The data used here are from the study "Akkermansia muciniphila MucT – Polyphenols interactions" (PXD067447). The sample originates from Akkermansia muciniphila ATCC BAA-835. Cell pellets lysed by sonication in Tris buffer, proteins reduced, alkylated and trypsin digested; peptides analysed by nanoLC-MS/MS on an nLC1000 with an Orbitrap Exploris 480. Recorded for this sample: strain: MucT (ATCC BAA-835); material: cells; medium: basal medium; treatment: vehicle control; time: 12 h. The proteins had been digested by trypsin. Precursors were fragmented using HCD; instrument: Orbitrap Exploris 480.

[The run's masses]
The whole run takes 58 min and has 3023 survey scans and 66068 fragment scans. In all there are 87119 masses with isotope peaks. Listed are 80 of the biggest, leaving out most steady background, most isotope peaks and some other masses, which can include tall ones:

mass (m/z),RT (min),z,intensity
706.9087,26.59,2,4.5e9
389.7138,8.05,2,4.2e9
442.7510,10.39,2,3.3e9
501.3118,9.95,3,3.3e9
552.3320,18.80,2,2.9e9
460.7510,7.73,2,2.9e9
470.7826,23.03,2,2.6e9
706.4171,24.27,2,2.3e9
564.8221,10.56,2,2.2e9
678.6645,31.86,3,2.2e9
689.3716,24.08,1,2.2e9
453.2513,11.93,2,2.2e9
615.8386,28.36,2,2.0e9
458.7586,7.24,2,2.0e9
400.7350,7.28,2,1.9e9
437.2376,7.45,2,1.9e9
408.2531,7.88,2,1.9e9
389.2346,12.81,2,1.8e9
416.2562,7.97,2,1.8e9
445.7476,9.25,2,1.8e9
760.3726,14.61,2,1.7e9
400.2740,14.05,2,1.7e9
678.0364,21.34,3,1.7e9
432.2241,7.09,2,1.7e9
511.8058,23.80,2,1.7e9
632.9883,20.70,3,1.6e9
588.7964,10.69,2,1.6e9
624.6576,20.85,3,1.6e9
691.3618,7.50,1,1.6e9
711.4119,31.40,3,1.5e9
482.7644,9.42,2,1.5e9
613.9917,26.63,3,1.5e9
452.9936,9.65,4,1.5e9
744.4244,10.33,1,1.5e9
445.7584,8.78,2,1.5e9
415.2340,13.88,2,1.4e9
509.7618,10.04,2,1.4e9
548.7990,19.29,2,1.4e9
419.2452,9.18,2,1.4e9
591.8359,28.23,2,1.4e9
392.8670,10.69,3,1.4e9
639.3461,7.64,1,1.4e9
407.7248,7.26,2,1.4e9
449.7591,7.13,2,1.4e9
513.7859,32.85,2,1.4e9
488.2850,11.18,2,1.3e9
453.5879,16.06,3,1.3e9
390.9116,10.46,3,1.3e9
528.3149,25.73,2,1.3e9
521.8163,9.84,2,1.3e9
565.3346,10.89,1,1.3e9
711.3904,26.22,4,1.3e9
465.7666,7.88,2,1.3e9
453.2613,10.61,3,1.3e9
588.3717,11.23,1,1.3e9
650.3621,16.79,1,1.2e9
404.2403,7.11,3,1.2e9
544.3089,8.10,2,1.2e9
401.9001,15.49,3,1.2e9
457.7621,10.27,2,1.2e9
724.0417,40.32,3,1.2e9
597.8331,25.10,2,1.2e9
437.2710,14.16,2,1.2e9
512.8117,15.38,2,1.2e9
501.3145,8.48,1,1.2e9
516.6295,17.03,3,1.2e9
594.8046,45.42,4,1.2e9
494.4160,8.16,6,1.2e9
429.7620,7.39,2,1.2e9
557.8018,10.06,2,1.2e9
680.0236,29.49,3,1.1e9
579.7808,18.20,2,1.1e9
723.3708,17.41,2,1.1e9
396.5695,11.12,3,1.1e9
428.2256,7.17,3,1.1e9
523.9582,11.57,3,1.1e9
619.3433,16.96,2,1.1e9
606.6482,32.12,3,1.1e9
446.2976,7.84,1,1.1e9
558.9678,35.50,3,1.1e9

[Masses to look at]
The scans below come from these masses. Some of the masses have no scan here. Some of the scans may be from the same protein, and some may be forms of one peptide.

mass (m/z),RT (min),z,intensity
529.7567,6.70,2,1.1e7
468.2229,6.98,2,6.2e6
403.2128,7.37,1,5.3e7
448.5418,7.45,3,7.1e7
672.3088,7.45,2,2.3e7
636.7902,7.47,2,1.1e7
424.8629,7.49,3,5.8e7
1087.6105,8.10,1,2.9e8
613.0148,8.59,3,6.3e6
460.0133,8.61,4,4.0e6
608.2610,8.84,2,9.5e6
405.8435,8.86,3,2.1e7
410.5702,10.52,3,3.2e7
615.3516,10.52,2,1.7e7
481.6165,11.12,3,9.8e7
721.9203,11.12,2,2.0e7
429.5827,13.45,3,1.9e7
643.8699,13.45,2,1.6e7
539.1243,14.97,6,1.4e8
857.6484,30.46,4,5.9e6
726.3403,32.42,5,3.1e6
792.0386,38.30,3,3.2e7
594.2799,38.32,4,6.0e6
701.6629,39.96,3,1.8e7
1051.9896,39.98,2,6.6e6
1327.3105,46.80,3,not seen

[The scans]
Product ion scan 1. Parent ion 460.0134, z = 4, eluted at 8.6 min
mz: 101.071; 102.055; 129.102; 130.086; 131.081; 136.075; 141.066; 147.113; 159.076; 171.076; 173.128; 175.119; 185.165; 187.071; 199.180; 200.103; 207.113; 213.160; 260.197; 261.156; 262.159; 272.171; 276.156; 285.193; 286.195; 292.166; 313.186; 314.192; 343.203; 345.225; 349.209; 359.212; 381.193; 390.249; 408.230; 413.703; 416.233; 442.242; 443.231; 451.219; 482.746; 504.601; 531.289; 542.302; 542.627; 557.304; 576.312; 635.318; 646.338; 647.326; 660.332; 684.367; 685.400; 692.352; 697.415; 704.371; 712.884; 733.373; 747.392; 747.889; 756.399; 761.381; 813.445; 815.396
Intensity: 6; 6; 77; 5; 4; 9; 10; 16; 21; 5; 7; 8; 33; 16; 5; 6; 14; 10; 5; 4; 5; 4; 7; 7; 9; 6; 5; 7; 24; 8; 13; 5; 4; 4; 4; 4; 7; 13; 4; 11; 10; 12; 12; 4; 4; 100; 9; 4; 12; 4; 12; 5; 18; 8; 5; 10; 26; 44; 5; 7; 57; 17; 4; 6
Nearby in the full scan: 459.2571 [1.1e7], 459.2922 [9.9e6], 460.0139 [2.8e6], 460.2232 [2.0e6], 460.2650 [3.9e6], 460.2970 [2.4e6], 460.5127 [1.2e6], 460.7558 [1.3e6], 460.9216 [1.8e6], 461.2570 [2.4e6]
Matched peaks:
  147.113 y1
  276.156 y2
  207.113 y3++
  697.415 y5
  349.209 y5++
  684.367 y11++
  712.884 y12++
  756.399 y13++
  504.601 y13+++
  542.302 y14+++
  213.160 b2
  129.102 y1-H2O
  130.086 y1-NH3
  704.371 y12-NH3++
  747.392 y13-H2O++
  747.889 y13-NH3++
  185.165 a2
  101.071 imm. Q
  102.055 imm. E
Match: VILSGGQEKIDKRHEK, 0.99
From: Carboxyl transferase (Amuc_0201, B2UM96)

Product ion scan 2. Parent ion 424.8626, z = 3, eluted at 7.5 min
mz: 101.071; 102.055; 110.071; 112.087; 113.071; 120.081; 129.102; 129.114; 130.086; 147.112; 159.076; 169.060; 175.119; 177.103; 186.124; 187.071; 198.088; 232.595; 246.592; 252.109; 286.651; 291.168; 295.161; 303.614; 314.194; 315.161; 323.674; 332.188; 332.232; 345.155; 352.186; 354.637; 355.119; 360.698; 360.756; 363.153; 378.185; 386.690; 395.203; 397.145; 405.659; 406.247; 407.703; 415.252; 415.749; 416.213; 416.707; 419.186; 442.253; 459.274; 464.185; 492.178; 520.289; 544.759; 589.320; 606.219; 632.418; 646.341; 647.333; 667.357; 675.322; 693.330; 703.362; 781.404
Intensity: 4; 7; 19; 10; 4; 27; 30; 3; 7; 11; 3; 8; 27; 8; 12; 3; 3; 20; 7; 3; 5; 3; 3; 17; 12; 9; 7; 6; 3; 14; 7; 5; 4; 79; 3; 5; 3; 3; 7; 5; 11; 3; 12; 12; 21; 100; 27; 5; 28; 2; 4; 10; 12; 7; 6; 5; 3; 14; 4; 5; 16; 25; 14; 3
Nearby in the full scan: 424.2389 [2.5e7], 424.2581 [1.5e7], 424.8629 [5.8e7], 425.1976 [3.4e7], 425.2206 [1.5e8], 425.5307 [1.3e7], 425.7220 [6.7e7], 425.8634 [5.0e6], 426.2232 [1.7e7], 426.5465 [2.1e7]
Matched peaks:
  147.112 y1
  332.232 y3
  520.289 y5
  667.357 y6
  781.404 y7
  252.109 b2
  355.119 b3
  492.178 b4
  246.592 b4++
  606.219 b5
  303.614 b5++
  405.659 b7++
  129.102 y1-H2O
  130.086 y1-NH3
  169.060 b3-H2O++
  397.145 b7-NH3++
  464.185 a4
  419.186 p-NH3+++
  110.071 imm. H
  120.081 imm. F
Match: HNCHNFGMGKK, 0.99
From: Carboxyl transferase (Amuc_0201, B2UM96)

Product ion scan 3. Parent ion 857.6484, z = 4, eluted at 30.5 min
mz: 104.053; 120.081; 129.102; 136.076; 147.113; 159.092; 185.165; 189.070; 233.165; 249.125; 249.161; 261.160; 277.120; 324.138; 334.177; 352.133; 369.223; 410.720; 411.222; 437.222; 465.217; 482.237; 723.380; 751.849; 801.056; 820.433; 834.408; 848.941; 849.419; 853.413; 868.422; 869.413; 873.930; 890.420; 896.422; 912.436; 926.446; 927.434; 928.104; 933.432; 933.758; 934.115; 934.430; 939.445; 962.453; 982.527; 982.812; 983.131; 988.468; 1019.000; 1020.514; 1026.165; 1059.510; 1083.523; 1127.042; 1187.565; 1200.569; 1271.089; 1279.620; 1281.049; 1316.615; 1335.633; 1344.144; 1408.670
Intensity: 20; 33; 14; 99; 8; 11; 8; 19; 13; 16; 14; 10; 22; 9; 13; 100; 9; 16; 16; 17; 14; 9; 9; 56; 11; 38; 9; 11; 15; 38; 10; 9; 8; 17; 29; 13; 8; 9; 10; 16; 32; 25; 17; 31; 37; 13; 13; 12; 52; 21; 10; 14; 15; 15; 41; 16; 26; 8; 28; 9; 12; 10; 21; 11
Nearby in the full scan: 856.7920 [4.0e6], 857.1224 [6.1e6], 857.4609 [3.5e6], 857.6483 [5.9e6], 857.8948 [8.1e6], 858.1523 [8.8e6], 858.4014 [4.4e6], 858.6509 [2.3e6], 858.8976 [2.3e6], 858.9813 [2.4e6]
Matched peaks:
  147.113 y1
  334.177 y6++
  868.422 y14++
  962.453 y16++
  1019.000 y17++
  1083.523 y18++
  1127.042 y19++
  1200.569 y20++
  834.408 y21+++
  1279.620 y22++
  853.413 y22+++
  1344.144 y23++
  896.422 y23+++
  1408.670 y24++
  939.445 y24+++
  988.468 y25+++
  1026.165 y26+++
  189.070 b2
  352.133 b3
  465.217 b4
  129.102 y1-H2O
  1271.089 y22-NH3++
  1335.633 y23-NH3++
  324.138 a3
  437.222 a4
  233.165 internal LF-CO
  249.125 internal TF
  261.160 internal LF
  277.120 internal FE
  104.053 imm. M
  120.081 imm. F
  136.076 imm. Y
Match: MGYLFEEGTFSEIGMHVRHNC[Propionamide]HNFGMGKK, 0.60
From: Carboxyl transferase (Amuc_0201, B2UM96), if the peptide is right

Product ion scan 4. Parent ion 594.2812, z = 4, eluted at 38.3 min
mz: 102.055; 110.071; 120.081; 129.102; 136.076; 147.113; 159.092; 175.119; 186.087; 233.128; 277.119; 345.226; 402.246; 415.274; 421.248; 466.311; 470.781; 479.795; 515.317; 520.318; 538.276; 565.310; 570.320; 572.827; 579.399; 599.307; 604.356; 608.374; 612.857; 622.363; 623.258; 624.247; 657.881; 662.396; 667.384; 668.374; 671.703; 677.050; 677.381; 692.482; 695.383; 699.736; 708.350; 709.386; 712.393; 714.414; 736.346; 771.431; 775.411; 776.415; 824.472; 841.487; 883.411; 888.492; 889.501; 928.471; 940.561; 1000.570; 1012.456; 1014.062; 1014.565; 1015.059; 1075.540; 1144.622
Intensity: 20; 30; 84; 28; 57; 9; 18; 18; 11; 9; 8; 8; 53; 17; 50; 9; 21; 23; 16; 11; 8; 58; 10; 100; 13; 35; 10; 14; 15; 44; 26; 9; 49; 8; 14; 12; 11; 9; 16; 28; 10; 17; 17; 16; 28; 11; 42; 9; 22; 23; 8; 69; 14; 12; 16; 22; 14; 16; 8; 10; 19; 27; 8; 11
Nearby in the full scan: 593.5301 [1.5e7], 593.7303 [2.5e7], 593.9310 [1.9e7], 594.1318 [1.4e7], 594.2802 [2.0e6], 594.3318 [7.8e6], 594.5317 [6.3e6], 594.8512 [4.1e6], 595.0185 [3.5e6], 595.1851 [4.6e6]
Matched peaks:
  175.119 y1
  599.307 y5
  712.393 y6
  928.471 y8
  1075.540 y9
  538.276 y9++
  623.258 b5
  736.346 b6
  883.411 b7
  1012.456 b8
  708.350 a6
  102.055 imm. E
  110.071 imm. H
  120.081 imm. F
  136.076 imm. Y
Match: DRMGYLFEEGTFSEIGMHVR, 0.90
From: Carboxyl transferase (Amuc_0201, B2UM96)
Apparently also in the isolation window: ARLFGTEIPNEKRIEASLPYIYGIGR, charge 5, m/z 593.53; its peaks: y3 345.226, y4 402.246, y5 565.310, b7 775.411, b8 888.492

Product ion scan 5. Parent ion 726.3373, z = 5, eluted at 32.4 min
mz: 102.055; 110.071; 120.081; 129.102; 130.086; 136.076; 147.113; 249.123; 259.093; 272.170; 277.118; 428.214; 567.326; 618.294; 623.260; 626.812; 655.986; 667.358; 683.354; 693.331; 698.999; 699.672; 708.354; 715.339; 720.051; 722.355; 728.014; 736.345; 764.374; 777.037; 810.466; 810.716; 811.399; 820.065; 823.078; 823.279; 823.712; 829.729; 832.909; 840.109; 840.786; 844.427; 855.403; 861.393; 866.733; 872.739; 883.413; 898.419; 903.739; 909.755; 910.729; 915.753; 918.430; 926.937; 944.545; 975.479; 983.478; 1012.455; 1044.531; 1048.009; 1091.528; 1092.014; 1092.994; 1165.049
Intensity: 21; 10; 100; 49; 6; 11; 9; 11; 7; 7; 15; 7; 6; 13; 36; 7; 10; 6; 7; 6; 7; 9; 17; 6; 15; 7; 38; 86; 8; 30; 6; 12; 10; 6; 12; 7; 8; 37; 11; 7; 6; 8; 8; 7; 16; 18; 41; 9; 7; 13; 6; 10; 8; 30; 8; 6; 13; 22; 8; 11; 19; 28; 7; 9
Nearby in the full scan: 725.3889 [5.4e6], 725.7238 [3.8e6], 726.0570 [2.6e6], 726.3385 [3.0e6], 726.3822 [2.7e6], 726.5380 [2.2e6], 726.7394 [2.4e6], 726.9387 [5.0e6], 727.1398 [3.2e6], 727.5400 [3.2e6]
Against scan 4, this peptide measures about 1253.55 Da heavier. The peaks in common include scan 4's b5, b6, b7 and b8. Moved by the same mass, divided by the ion's charge: scan 4's y9++ to 1165.049 (y20++ here).
Matched peaks:
  147.113 y1
  667.358 y6
  764.374 y13++
  832.909 y14++
  898.419 y15++
  926.937 y16++
  618.294 y16+++
  983.478 y17++
  655.986 y17+++
  1048.009 y18++
  698.999 y18+++
  728.014 y19+++
  1165.049 y20++
  777.037 y20+++
  810.716 y21+++
  829.729 y22+++
  872.739 y23+++
  915.753 y24+++
  623.260 b5
  736.345 b6
  883.413 b7
  1012.455 b8
  129.102 y1-H2O
  130.086 y1-NH3
  918.430 y16-NH3++
  708.354 a6
  249.123 internal TF
  259.093 internal EE
  277.118 internal FE
  102.055 imm. E
  110.071 imm. H
  120.081 imm. F
  136.076 imm. Y
Match: DRMGYLFEEGTFSEIGMHVRHNCHNFGMGKK, 0.99
From: Carboxyl transferase (Amuc_0201, B2UM96)

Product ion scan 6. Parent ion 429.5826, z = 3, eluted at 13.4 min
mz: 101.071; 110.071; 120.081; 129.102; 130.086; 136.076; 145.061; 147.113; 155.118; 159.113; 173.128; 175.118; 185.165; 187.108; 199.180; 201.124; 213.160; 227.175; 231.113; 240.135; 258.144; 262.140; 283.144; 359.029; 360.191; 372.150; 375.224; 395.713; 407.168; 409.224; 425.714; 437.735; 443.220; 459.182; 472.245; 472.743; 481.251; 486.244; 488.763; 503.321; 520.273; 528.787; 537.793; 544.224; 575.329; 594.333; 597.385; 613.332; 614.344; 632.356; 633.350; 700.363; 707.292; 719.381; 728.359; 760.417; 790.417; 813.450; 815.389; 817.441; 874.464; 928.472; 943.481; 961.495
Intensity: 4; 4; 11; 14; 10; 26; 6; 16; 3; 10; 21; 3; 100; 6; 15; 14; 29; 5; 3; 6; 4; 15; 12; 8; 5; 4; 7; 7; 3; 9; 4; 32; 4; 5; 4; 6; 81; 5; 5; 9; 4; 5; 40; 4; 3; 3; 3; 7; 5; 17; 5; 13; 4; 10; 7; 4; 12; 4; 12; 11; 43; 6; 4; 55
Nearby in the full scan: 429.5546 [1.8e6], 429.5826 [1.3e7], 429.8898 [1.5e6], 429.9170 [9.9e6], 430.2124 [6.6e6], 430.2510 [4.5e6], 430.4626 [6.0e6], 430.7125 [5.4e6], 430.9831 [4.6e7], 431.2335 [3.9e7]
Against scan 1, this peptide measures about 550.30 Da lighter. Shared peaks include scan 1's b2 and y1. Shifted by that mass, divided by the ion's charge: scan 1's y11++ to 409.224 (y7++ here), y12++ to 437.735 (y8++ here), y13++ to 481.251 (y9++ here).
Matched peaks:
  147.113 y1
  262.140 y2
  375.224 y3
  503.321 y4
  632.356 y5
  760.417 y6
  817.441 y7
  409.224 y7++
  874.464 y8
  437.735 y8++
  961.495 y9
  481.251 y9++
  537.793 y10++
  594.333 y11++
  213.160 b2
  129.102 y1-H2O
  130.086 y1-NH3
  943.481 y9-H2O
  472.245 y9-H2O++
  528.787 y10-H2O++
  185.165 a2
  145.061 internal SG
  173.128 internal LS-CO
  199.180 internal IL-CO
  201.124 internal LS
  227.175 internal IL
  240.135 internal EK-H2O
  258.144 internal EK
  372.150 internal GGQE
  101.071 imm. Q
Match: VILSGGQEKIDK, 0.99
From: Carboxyl transferase (Amuc_0201, B2UM96)

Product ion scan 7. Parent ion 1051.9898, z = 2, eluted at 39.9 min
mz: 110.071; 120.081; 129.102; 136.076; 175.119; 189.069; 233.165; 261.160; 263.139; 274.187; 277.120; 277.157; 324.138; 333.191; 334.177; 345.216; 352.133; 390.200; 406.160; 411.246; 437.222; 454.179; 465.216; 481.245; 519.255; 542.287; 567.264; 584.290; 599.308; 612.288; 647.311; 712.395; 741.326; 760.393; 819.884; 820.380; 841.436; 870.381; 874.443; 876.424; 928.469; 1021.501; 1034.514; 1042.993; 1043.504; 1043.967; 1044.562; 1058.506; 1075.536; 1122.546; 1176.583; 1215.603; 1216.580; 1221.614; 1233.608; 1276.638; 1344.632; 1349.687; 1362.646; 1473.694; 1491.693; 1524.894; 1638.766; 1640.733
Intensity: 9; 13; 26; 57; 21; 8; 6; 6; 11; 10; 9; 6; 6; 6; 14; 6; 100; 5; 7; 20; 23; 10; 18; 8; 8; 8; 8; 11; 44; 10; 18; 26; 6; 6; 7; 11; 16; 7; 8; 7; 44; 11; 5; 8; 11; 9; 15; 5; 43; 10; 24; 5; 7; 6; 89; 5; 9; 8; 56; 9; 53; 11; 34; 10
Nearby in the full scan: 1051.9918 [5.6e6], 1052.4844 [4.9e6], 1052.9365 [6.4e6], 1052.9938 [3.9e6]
Against scan 4, this peptide measures about 271.13 Da lighter. Shared peaks include that scan's y1, y5, y6, y8 and y9. Moved by the same mass: scan 4's b5 to 352.133 (b3 here), b6 to 465.216 (b4 here), b7 to 612.288 (b5 here), b8 to 741.326 (b6 here).
Matched peaks:
  175.119 y1
  274.187 y2
  411.246 y3
  542.287 y4
  599.308 y5
  712.395 y6
  841.436 y7
  928.469 y8
  1075.536 y9
  1176.583 y10
  1233.608 y11
  1362.646 y12
  1491.693 y13
  1638.766 y14
  819.884 y14++
  876.424 y15++
  189.069 b2
  352.133 b3
  465.216 b4
  612.288 b5
  741.326 b6
  1058.506 y9-NH3
  1215.603 y11-H2O
  1216.580 y11-NH3
  1344.632 y12-H2O
  324.138 a3
  437.222 a4
  584.290 a5
  1042.993 p-H2O++
  233.165 internal LF-CO
  261.160 internal LF
  277.120 internal FE
  277.157 internal YL
  334.177 internal GYL
  390.200 internal LFE
  406.160 internal FEE
  481.245 internal GYLF
  110.071 imm. H
  120.081 imm. F
  136.076 imm. Y
  820.380 y14++ iso1
Match: MGYLFEEGTFSEIGMHVR, 0.99
From: Carboxyl transferase (Amuc_0201, B2UM96)

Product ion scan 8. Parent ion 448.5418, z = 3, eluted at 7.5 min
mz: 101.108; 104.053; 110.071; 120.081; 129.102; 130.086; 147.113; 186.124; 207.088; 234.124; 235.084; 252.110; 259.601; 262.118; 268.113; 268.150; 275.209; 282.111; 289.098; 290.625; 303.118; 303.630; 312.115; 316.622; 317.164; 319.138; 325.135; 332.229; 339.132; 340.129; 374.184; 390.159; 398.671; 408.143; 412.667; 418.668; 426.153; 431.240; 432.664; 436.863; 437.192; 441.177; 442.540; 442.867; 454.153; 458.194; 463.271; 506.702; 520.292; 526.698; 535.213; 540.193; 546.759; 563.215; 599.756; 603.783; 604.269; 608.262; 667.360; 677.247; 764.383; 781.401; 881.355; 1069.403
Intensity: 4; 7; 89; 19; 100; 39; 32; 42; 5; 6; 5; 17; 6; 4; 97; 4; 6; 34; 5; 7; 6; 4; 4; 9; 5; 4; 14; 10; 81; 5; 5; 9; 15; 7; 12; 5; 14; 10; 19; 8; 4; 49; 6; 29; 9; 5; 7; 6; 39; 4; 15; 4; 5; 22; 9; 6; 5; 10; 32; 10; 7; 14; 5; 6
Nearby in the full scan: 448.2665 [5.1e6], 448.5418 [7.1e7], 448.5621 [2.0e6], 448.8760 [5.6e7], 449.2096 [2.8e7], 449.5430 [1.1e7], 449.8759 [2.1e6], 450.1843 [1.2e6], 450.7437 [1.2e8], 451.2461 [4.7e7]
Compared with scan 2, the neutral mass is about 71.04 Da heavier. The peaks in common include that scan's b2, y1, y3, y5, y6 and y7. Moved by the same mass, divided by the ion's charge: scan 2's b3 to 426.153, b4 to 563.215, b4++ to 282.111, b5++ to 339.132, b7++ to 441.177.
Matched peaks:
  147.113 y1
  275.209 y2
  332.229 y3
  463.271 y4
  520.292 y5
  667.360 y6
  781.401 y7
  546.759 y9++
  603.783 y10++
  252.110 b2
  426.153 b3
  563.215 b4
  282.111 b4++
  339.132 b5++
  412.667 b6++
  881.355 b7
  441.177 b7++
  506.702 b8++
  1069.403 b9
  535.213 b9++
  129.102 y1-H2O
  130.086 y1-NH3
  764.383 y7-NH3
  235.084 b2-NH3
  408.143 b3-H2O
  432.664 b7-NH3++
  526.698 b9-NH3++
  442.540 p-H2O+++
  442.867 p-NH3+++
  186.124 internal GK
  234.124 internal NF-CO
  262.118 internal NF
  289.098 internal NC[Propionamide]
  312.115 internal C[Propionamide]H
  317.164 internal MGK
  319.138 internal NFG
  374.184 internal GMGK
  101.108 imm. K
  104.053 imm. M
  110.071 imm. H
  120.081 imm. F
Match: HNC[Propionamide]HNFGMGKK, 0.90
From: Carboxyl transferase (Amuc_0201, B2UM96)

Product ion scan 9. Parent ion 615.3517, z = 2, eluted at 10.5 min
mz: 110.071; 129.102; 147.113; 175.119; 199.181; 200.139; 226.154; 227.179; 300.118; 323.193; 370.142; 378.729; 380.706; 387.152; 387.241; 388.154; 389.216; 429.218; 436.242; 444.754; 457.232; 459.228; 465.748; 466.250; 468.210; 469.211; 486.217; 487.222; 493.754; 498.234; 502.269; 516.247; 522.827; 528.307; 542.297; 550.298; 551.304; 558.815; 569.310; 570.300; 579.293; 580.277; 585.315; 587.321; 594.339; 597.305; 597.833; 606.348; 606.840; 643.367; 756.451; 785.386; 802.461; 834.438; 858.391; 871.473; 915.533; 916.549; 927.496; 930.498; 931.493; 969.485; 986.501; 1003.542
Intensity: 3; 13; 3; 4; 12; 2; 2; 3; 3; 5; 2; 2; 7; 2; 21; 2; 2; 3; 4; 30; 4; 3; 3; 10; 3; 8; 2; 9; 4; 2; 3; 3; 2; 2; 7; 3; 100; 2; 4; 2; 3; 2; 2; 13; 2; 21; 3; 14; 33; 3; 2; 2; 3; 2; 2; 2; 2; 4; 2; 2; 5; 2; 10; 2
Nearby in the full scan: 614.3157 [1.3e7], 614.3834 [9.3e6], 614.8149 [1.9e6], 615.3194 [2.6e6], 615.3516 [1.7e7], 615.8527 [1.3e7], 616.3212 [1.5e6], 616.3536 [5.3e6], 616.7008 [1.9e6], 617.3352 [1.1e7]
Matched peaks:
  147.113 y1
  387.241 y6++
  444.754 y7++
  1003.542 y8
  502.269 y8++
  558.815 y9++
  227.179 b2
  457.232 b4
  927.496 b8
  542.297 b9++
  129.102 y1-H2O
  643.367 y5-NH3
  756.451 y6-NH3
  378.729 y6-NH3++
  871.473 y7-NH3
  436.242 y7-NH3++
  986.501 y8-NH3
  493.754 y8-NH3++
  550.298 y9-NH3++
  199.181 a2
  606.348 p-H2O++
  606.840 p-NH3++
Match: LIDDLNSRRK, 0.99
From: Carboxyl transferase (Amuc_0201, B2UM96)

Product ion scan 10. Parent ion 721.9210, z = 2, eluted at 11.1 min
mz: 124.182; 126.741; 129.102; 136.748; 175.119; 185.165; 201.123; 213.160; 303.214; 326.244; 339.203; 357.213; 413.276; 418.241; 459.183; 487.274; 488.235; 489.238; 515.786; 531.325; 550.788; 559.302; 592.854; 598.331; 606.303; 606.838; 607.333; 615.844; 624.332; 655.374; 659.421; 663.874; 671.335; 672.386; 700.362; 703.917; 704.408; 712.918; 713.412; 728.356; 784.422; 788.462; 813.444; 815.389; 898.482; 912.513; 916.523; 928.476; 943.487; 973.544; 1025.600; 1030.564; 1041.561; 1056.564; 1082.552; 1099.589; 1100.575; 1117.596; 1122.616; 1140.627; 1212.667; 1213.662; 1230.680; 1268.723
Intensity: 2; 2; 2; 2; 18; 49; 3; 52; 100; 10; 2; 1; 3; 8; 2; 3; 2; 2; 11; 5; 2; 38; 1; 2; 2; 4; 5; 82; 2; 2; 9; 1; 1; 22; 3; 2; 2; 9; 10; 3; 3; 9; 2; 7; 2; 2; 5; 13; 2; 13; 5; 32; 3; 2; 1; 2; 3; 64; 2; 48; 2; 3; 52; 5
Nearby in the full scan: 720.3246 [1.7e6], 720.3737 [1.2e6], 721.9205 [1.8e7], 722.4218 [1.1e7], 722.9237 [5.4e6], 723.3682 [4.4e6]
Relative to scan 6, this peptide measures about 156.10 Da heavier. Shared peaks include that scan's b2. Shifted by that mass: scan 6's y1 to 303.214 (y2 here), y2 to 418.241 (y3 here), y3 to 531.325 (y4 here), y4 to 659.421 (y5 here), y5 to 788.462 (y6 here).
Matched peaks:
  175.119 y1
  303.214 y2
  418.241 y3
  531.325 y4
  659.421 y5
  788.462 y6
  916.523 y7
  973.544 y8
  487.274 y8++
  1030.564 y9
  515.786 y9++
  1117.596 y10
  559.302 y10++
  1230.680 y11
  615.844 y11++
  672.386 y12++
  213.160 b2
  326.244 b3
  413.276 b4
  655.374 b7
  784.422 b8
  912.513 b9
  1025.600 b10
  1140.627 b11
  1268.723 b12
  1099.589 y10-H2O
  1100.575 y10-NH3
  550.788 y10-NH3++
  1212.667 y11-H2O
  1213.662 y11-NH3
  606.838 y11-H2O++
  607.333 y11-NH3++
  663.874 y12-NH3++
  1122.616 b11-H2O
  185.165 a2
  712.918 p-H2O++
  713.412 p-NH3++
  201.123 internal LS
  357.213 internal KID
Match: VILSGGQEKIDKR, 0.99
From: Carboxyl transferase (Amuc_0201, B2UM96)

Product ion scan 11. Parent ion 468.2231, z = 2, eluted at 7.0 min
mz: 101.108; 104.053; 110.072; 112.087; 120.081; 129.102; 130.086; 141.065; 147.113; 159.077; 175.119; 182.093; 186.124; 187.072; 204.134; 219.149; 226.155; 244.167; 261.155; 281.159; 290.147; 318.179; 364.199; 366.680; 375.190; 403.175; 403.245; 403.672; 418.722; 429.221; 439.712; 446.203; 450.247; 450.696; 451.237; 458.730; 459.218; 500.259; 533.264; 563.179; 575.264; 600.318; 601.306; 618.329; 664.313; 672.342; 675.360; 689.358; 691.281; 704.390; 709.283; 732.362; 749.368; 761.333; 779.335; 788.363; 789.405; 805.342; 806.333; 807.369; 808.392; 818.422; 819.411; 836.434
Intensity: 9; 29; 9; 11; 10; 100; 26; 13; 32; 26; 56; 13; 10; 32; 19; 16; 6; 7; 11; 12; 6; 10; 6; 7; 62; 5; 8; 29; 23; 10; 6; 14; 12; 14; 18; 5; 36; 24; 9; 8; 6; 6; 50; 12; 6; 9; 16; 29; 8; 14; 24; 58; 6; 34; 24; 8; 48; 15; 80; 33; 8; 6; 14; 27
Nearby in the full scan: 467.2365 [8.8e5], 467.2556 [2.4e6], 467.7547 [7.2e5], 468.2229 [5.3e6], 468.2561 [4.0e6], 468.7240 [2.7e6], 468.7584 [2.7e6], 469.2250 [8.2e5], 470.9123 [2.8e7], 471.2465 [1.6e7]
Matched peaks:
  175.119 y1
  290.147 y2
  618.329 y5
  749.368 y6
  375.190 y6++
  439.712 y7++
  187.072 b2
  761.333 b7
  429.221 y3-NH3
  500.259 y4-NH3
  600.318 y5-H2O
  601.306 y5-NH3
  366.680 y6-NH3++
  159.077 a2
  459.218 p-H2O++
  104.053 imm. M
  112.087 imm. R-NH3
Match: GEMTARDR, 0.98
From: Carboxyl transferase (Amuc_0201, B2UM96)

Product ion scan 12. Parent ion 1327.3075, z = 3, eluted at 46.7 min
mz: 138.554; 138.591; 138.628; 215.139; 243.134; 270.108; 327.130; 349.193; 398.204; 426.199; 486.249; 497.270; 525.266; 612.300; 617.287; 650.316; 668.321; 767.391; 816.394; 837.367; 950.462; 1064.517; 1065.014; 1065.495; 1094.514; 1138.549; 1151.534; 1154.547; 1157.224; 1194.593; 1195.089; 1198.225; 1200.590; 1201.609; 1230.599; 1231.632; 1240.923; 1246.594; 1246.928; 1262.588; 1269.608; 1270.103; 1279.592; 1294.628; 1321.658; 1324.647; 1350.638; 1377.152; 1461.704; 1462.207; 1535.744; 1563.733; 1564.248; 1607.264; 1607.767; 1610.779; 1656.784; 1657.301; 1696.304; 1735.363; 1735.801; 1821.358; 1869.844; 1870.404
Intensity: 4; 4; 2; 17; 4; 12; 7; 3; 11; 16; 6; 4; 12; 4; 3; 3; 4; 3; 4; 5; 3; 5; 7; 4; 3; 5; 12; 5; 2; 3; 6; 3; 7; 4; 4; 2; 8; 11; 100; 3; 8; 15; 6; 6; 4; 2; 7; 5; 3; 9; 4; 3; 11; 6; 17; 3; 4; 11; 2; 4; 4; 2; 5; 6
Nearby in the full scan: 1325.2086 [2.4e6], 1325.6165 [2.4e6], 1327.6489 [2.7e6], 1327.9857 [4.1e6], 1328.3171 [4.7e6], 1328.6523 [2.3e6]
Matched peaks:
  349.193 y3
  486.249 y4
  617.287 y5
  837.367 y7
  950.462 y8
  1094.514 y10
  1151.534 y11
  1279.592 y12
  1350.638 y13
  1610.779 y15
  1269.608 y25++
  1461.704 y29++
  1563.733 y31++
  1607.264 y32++
  1656.784 y33++
  1246.594 y38+++
  243.134 b2
  668.321 b7
  767.391 b8
  1154.547 y23-NH3++
  650.316 b7-H2O
  215.139 a2
  270.108 internal PGD
  327.130 internal PGDG
  426.199 internal PGDGV
  525.266 internal PGDGVV
  1270.103 y25++ iso1
  1462.207 y29++ iso1
  1564.248 y31++ iso1
  1607.767 y32++ iso1
Match: EIPGDGVVSGFGLVDGRPVACAASDFLAQGGSLGYMHAMK, 0.90
From: Carboxyl transferase (Amuc_0201, B2UM96)

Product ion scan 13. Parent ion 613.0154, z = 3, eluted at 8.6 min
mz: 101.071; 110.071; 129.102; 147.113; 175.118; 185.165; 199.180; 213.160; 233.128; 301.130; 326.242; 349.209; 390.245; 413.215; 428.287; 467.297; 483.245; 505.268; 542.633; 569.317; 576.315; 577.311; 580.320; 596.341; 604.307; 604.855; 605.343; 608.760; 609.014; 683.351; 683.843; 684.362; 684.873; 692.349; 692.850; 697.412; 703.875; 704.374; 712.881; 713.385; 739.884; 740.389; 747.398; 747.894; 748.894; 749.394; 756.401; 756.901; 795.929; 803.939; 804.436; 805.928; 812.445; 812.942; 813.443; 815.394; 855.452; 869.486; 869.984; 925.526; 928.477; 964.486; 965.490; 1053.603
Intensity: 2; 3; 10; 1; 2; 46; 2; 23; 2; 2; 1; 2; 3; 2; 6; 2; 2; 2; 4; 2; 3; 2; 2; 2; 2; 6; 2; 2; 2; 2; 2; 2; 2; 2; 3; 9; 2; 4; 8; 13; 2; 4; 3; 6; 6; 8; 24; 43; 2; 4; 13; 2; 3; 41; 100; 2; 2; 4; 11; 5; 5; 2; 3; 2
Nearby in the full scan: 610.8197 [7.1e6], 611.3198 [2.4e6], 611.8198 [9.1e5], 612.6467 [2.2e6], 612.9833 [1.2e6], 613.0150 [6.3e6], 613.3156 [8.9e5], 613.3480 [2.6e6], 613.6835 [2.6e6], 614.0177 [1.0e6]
Same neutral mass as scan 1, at another charge and at about the same time. Shared peaks include that scan's b2, y1, y5, y5++, y12++ and y13++.
Matched peaks:
  147.113 y1
  413.215 y3
  569.317 y4
  697.412 y5
  349.209 y5++
  812.445 y6
  925.526 y7
  712.881 y12++
  756.401 y13++
  812.942 y14++
  869.486 y15++
  213.160 b2
  326.242 b3
  129.102 y1-H2O
  703.875 y12-H2O++
  704.374 y12-NH3++
  747.398 y13-H2O++
  747.894 y13-NH3++
  803.939 y14-H2O++
  804.436 y14-NH3++
  185.165 a2
  101.071 imm. Q
  110.071 imm. H
  713.385 y12++ iso1
  756.901 y13++ iso1
Match: VILSGGQEKIDKRHEK, 0.99
From: Carboxyl transferase (Amuc_0201, B2UM96)

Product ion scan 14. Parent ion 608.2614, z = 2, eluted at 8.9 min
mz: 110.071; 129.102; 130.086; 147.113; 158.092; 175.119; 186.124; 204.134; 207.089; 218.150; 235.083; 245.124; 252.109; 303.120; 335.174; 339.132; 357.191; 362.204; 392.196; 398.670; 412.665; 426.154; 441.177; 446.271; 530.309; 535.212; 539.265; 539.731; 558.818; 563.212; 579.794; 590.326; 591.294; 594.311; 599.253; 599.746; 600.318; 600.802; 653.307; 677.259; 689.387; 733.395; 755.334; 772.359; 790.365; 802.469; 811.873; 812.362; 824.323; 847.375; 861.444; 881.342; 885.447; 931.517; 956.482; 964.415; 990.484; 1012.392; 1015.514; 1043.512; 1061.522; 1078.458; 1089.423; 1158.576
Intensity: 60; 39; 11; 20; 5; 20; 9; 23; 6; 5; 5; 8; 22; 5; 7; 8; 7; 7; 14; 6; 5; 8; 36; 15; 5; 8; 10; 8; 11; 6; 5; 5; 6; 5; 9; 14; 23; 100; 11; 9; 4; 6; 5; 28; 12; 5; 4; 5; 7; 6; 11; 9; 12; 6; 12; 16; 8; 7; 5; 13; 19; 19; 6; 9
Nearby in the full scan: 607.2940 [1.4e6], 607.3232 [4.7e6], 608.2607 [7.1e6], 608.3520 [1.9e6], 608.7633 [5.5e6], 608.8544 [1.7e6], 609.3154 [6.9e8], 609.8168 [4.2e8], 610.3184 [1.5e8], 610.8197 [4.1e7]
Relative to scan 8, the neutral mass is about 128.10 Da lighter. Recurring here: that scan's b3, b4, b5++, b6++, b7, b7++, b9++ and y1. Shifted by that mass: that scan's y3 to 204.134 (y2 here), y4 to 335.174 (y3 here), y5 to 392.196 (y4 here), y6 to 539.265 (y5 here), y7 to 653.307 (y6 here).
Matched peaks:
  147.113 y1
  204.134 y2
  335.174 y3
  392.196 y4
  539.265 y5
  653.307 y6
  790.365 y7
  964.415 y8
  1078.458 y9
  539.731 y9++
  252.109 b2
  426.154 b3
  563.212 b4
  677.259 b5
  339.132 b5++
  824.323 b6
  412.665 b6++
  881.342 b7
  441.177 b7++
  1012.392 b8
  535.212 b9++
  129.102 y1-H2O
  130.086 y1-NH3
  186.124 y2-H2O
  235.083 b2-NH3
  599.253 p-H2O++
  599.746 p-NH3++
  110.071 imm. H
Match: HNC[Propionamide]HNFGMGK, 0.90
From: Carboxyl transferase (Amuc_0201, B2UM96)

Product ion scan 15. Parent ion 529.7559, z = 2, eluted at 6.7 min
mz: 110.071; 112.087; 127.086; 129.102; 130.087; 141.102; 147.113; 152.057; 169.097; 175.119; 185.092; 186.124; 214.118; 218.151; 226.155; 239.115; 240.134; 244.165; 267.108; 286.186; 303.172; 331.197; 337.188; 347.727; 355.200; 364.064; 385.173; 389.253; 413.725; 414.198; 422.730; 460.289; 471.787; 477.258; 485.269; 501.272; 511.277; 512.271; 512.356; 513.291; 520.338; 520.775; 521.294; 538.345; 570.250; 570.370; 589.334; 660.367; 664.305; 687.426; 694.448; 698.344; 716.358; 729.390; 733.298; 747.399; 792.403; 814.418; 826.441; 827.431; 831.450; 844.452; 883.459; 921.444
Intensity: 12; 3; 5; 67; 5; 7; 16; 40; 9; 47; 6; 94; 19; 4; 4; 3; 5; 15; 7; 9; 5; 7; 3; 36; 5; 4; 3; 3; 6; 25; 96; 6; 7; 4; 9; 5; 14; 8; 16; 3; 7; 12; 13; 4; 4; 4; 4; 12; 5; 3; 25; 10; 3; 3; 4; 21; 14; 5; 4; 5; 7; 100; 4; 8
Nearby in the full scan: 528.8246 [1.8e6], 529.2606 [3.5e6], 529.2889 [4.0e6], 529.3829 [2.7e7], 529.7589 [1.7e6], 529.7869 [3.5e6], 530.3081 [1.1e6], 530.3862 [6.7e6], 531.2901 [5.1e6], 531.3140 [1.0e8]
Matched peaks:
  175.119 y1
  664.305 y6
  792.403 y7
  921.444 y8
  267.108 b2
  239.115 a2
  110.071 imm. H
  112.087 imm. R-NH3
Match: HEKGEMTAR, 0.90
From: Carboxyl transferase (Amuc_0201, B2UM96)

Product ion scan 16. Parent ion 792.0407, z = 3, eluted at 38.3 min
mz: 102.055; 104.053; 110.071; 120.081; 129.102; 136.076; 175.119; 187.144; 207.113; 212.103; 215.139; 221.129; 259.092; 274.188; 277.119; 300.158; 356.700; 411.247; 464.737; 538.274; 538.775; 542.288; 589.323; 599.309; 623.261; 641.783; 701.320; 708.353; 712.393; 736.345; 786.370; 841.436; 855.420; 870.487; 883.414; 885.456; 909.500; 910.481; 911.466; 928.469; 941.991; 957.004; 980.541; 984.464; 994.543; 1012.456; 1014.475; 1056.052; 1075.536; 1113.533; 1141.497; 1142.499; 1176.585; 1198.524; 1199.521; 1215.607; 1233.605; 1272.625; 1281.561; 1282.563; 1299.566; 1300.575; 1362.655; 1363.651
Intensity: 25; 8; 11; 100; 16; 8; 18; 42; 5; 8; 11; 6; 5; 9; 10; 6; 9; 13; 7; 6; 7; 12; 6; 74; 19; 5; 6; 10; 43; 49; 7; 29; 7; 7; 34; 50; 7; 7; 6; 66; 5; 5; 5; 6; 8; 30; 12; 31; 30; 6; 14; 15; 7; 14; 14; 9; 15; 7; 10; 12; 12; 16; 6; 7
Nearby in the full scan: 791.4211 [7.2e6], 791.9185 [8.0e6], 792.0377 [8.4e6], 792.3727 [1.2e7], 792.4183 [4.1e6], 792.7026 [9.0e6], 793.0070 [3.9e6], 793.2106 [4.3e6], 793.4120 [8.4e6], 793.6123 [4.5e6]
The same neutral mass as scan 4, at another charge and at about the same time. The peaks in common include that scan's b7, b8, y1, y5, y6, y8, y9 and y9++.
Matched peaks:
  175.119 y1
  274.188 y2
  411.247 y3
  542.288 y4
  599.309 y5
  300.158 y5++
  712.393 y6
  356.700 y6++
  841.436 y7
  928.469 y8
  464.737 y8++
  1075.536 y9
  538.274 y9++
  1176.585 y10
  1233.605 y11
  1362.655 y12
  623.261 b5
  736.345 b6
  883.414 b7
  1012.456 b8
  1141.497 b9
  1198.524 b10
  1299.566 b11
  1281.561 b11-H2O
  708.353 a6
  855.420 a7
  984.464 a8
  259.092 internal EE
  277.119 internal FE
  102.055 imm. E
  104.053 imm. M
  110.071 imm. H
  120.081 imm. F
  136.076 imm. Y
  538.775 y9++ iso1
  1142.499 b9 iso1
  1199.521 b10 iso1
  1282.563 b11-H2O iso1
  1300.575 b11 iso1
  1363.651 y12 iso1
Match: DRMGYLFEEGTFSEIGMHVR, 0.99
From: Carboxyl transferase (Amuc_0201, B2UM96)

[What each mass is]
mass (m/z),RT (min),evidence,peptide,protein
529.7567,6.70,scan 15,HEKGEMTAR,Carboxyl transferase (B2UM96)
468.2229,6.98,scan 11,GEMTARDR,Carboxyl transferase (B2UM96)
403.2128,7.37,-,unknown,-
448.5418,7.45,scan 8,HNC[Propionamide]HNFGMGKK,Carboxyl transferase (B2UM96)
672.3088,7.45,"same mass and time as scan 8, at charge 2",HNC[Propionamide]HNFGMGKK,Carboxyl transferase (B2UM96)
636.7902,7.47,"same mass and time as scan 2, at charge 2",HNCHNFGMGKK,Carboxyl transferase (B2UM96)
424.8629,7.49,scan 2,HNCHNFGMGKK,Carboxyl transferase (B2UM96)
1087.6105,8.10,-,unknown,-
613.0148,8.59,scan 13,VILSGGQEKIDKRHEK,Carboxyl transferase (B2UM96)
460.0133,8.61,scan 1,VILSGGQEKIDKRHEK,Carboxyl transferase (B2UM96)
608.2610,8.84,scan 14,HNC[Propionamide]HNFGMGK,Carboxyl transferase (B2UM96)
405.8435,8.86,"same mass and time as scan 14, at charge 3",HNC[Propionamide]HNFGMGK,Carboxyl transferase (B2UM96)
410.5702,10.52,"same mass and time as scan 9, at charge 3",LIDDLNSRRK,Carboxyl transferase (B2UM96)
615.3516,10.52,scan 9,LIDDLNSRRK,Carboxyl transferase (B2UM96)
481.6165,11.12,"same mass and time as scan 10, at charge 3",VILSGGQEKIDKR,Carboxyl transferase (B2UM96)
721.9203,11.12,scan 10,VILSGGQEKIDKR,Carboxyl transferase (B2UM96)
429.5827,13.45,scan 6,VILSGGQEKIDK,Carboxyl transferase (B2UM96)
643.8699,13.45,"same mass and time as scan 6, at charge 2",VILSGGQEKIDK,Carboxyl transferase (B2UM96)
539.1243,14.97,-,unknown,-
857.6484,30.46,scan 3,MGYLFEEGTFSEIGMHVRHNC[Propionamide]HNFGMGKK (uncertain),"Carboxyl transferase (B2UM96), if the peptide is right"
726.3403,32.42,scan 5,DRMGYLFEEGTFSEIGMHVRHNCHNFGMGKK,Carboxyl transferase (B2UM96)
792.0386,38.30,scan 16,DRMGYLFEEGTFSEIGMHVR,Carboxyl transferase (B2UM96)
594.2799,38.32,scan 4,DRMGYLFEEGTFSEIGMHVR,Carboxyl transferase (B2UM96)
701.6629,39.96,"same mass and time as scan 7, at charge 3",MGYLFEEGTFSEIGMHVR,Carboxyl transferase (B2UM96)
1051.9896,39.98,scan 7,MGYLFEEGTFSEIGMHVR,Carboxyl transferase (B2UM96)
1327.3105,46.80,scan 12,EIPGDGVVSGFGLVDGRPVACAASDFLAQGGSLGYMHAMK,Carboxyl transferase (B2UM96)

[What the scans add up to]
- Scans 1, 2, 4, 5, 6, 7, 8, 9, 10, 11, 12, 13, 14, 15 and 16: 12 peptides of Carboxyl transferase (Amuc_0201, B2UM96). These scans cover residues 7-16 and 18-110 of its 521 residues. Scan 3 may belong here too.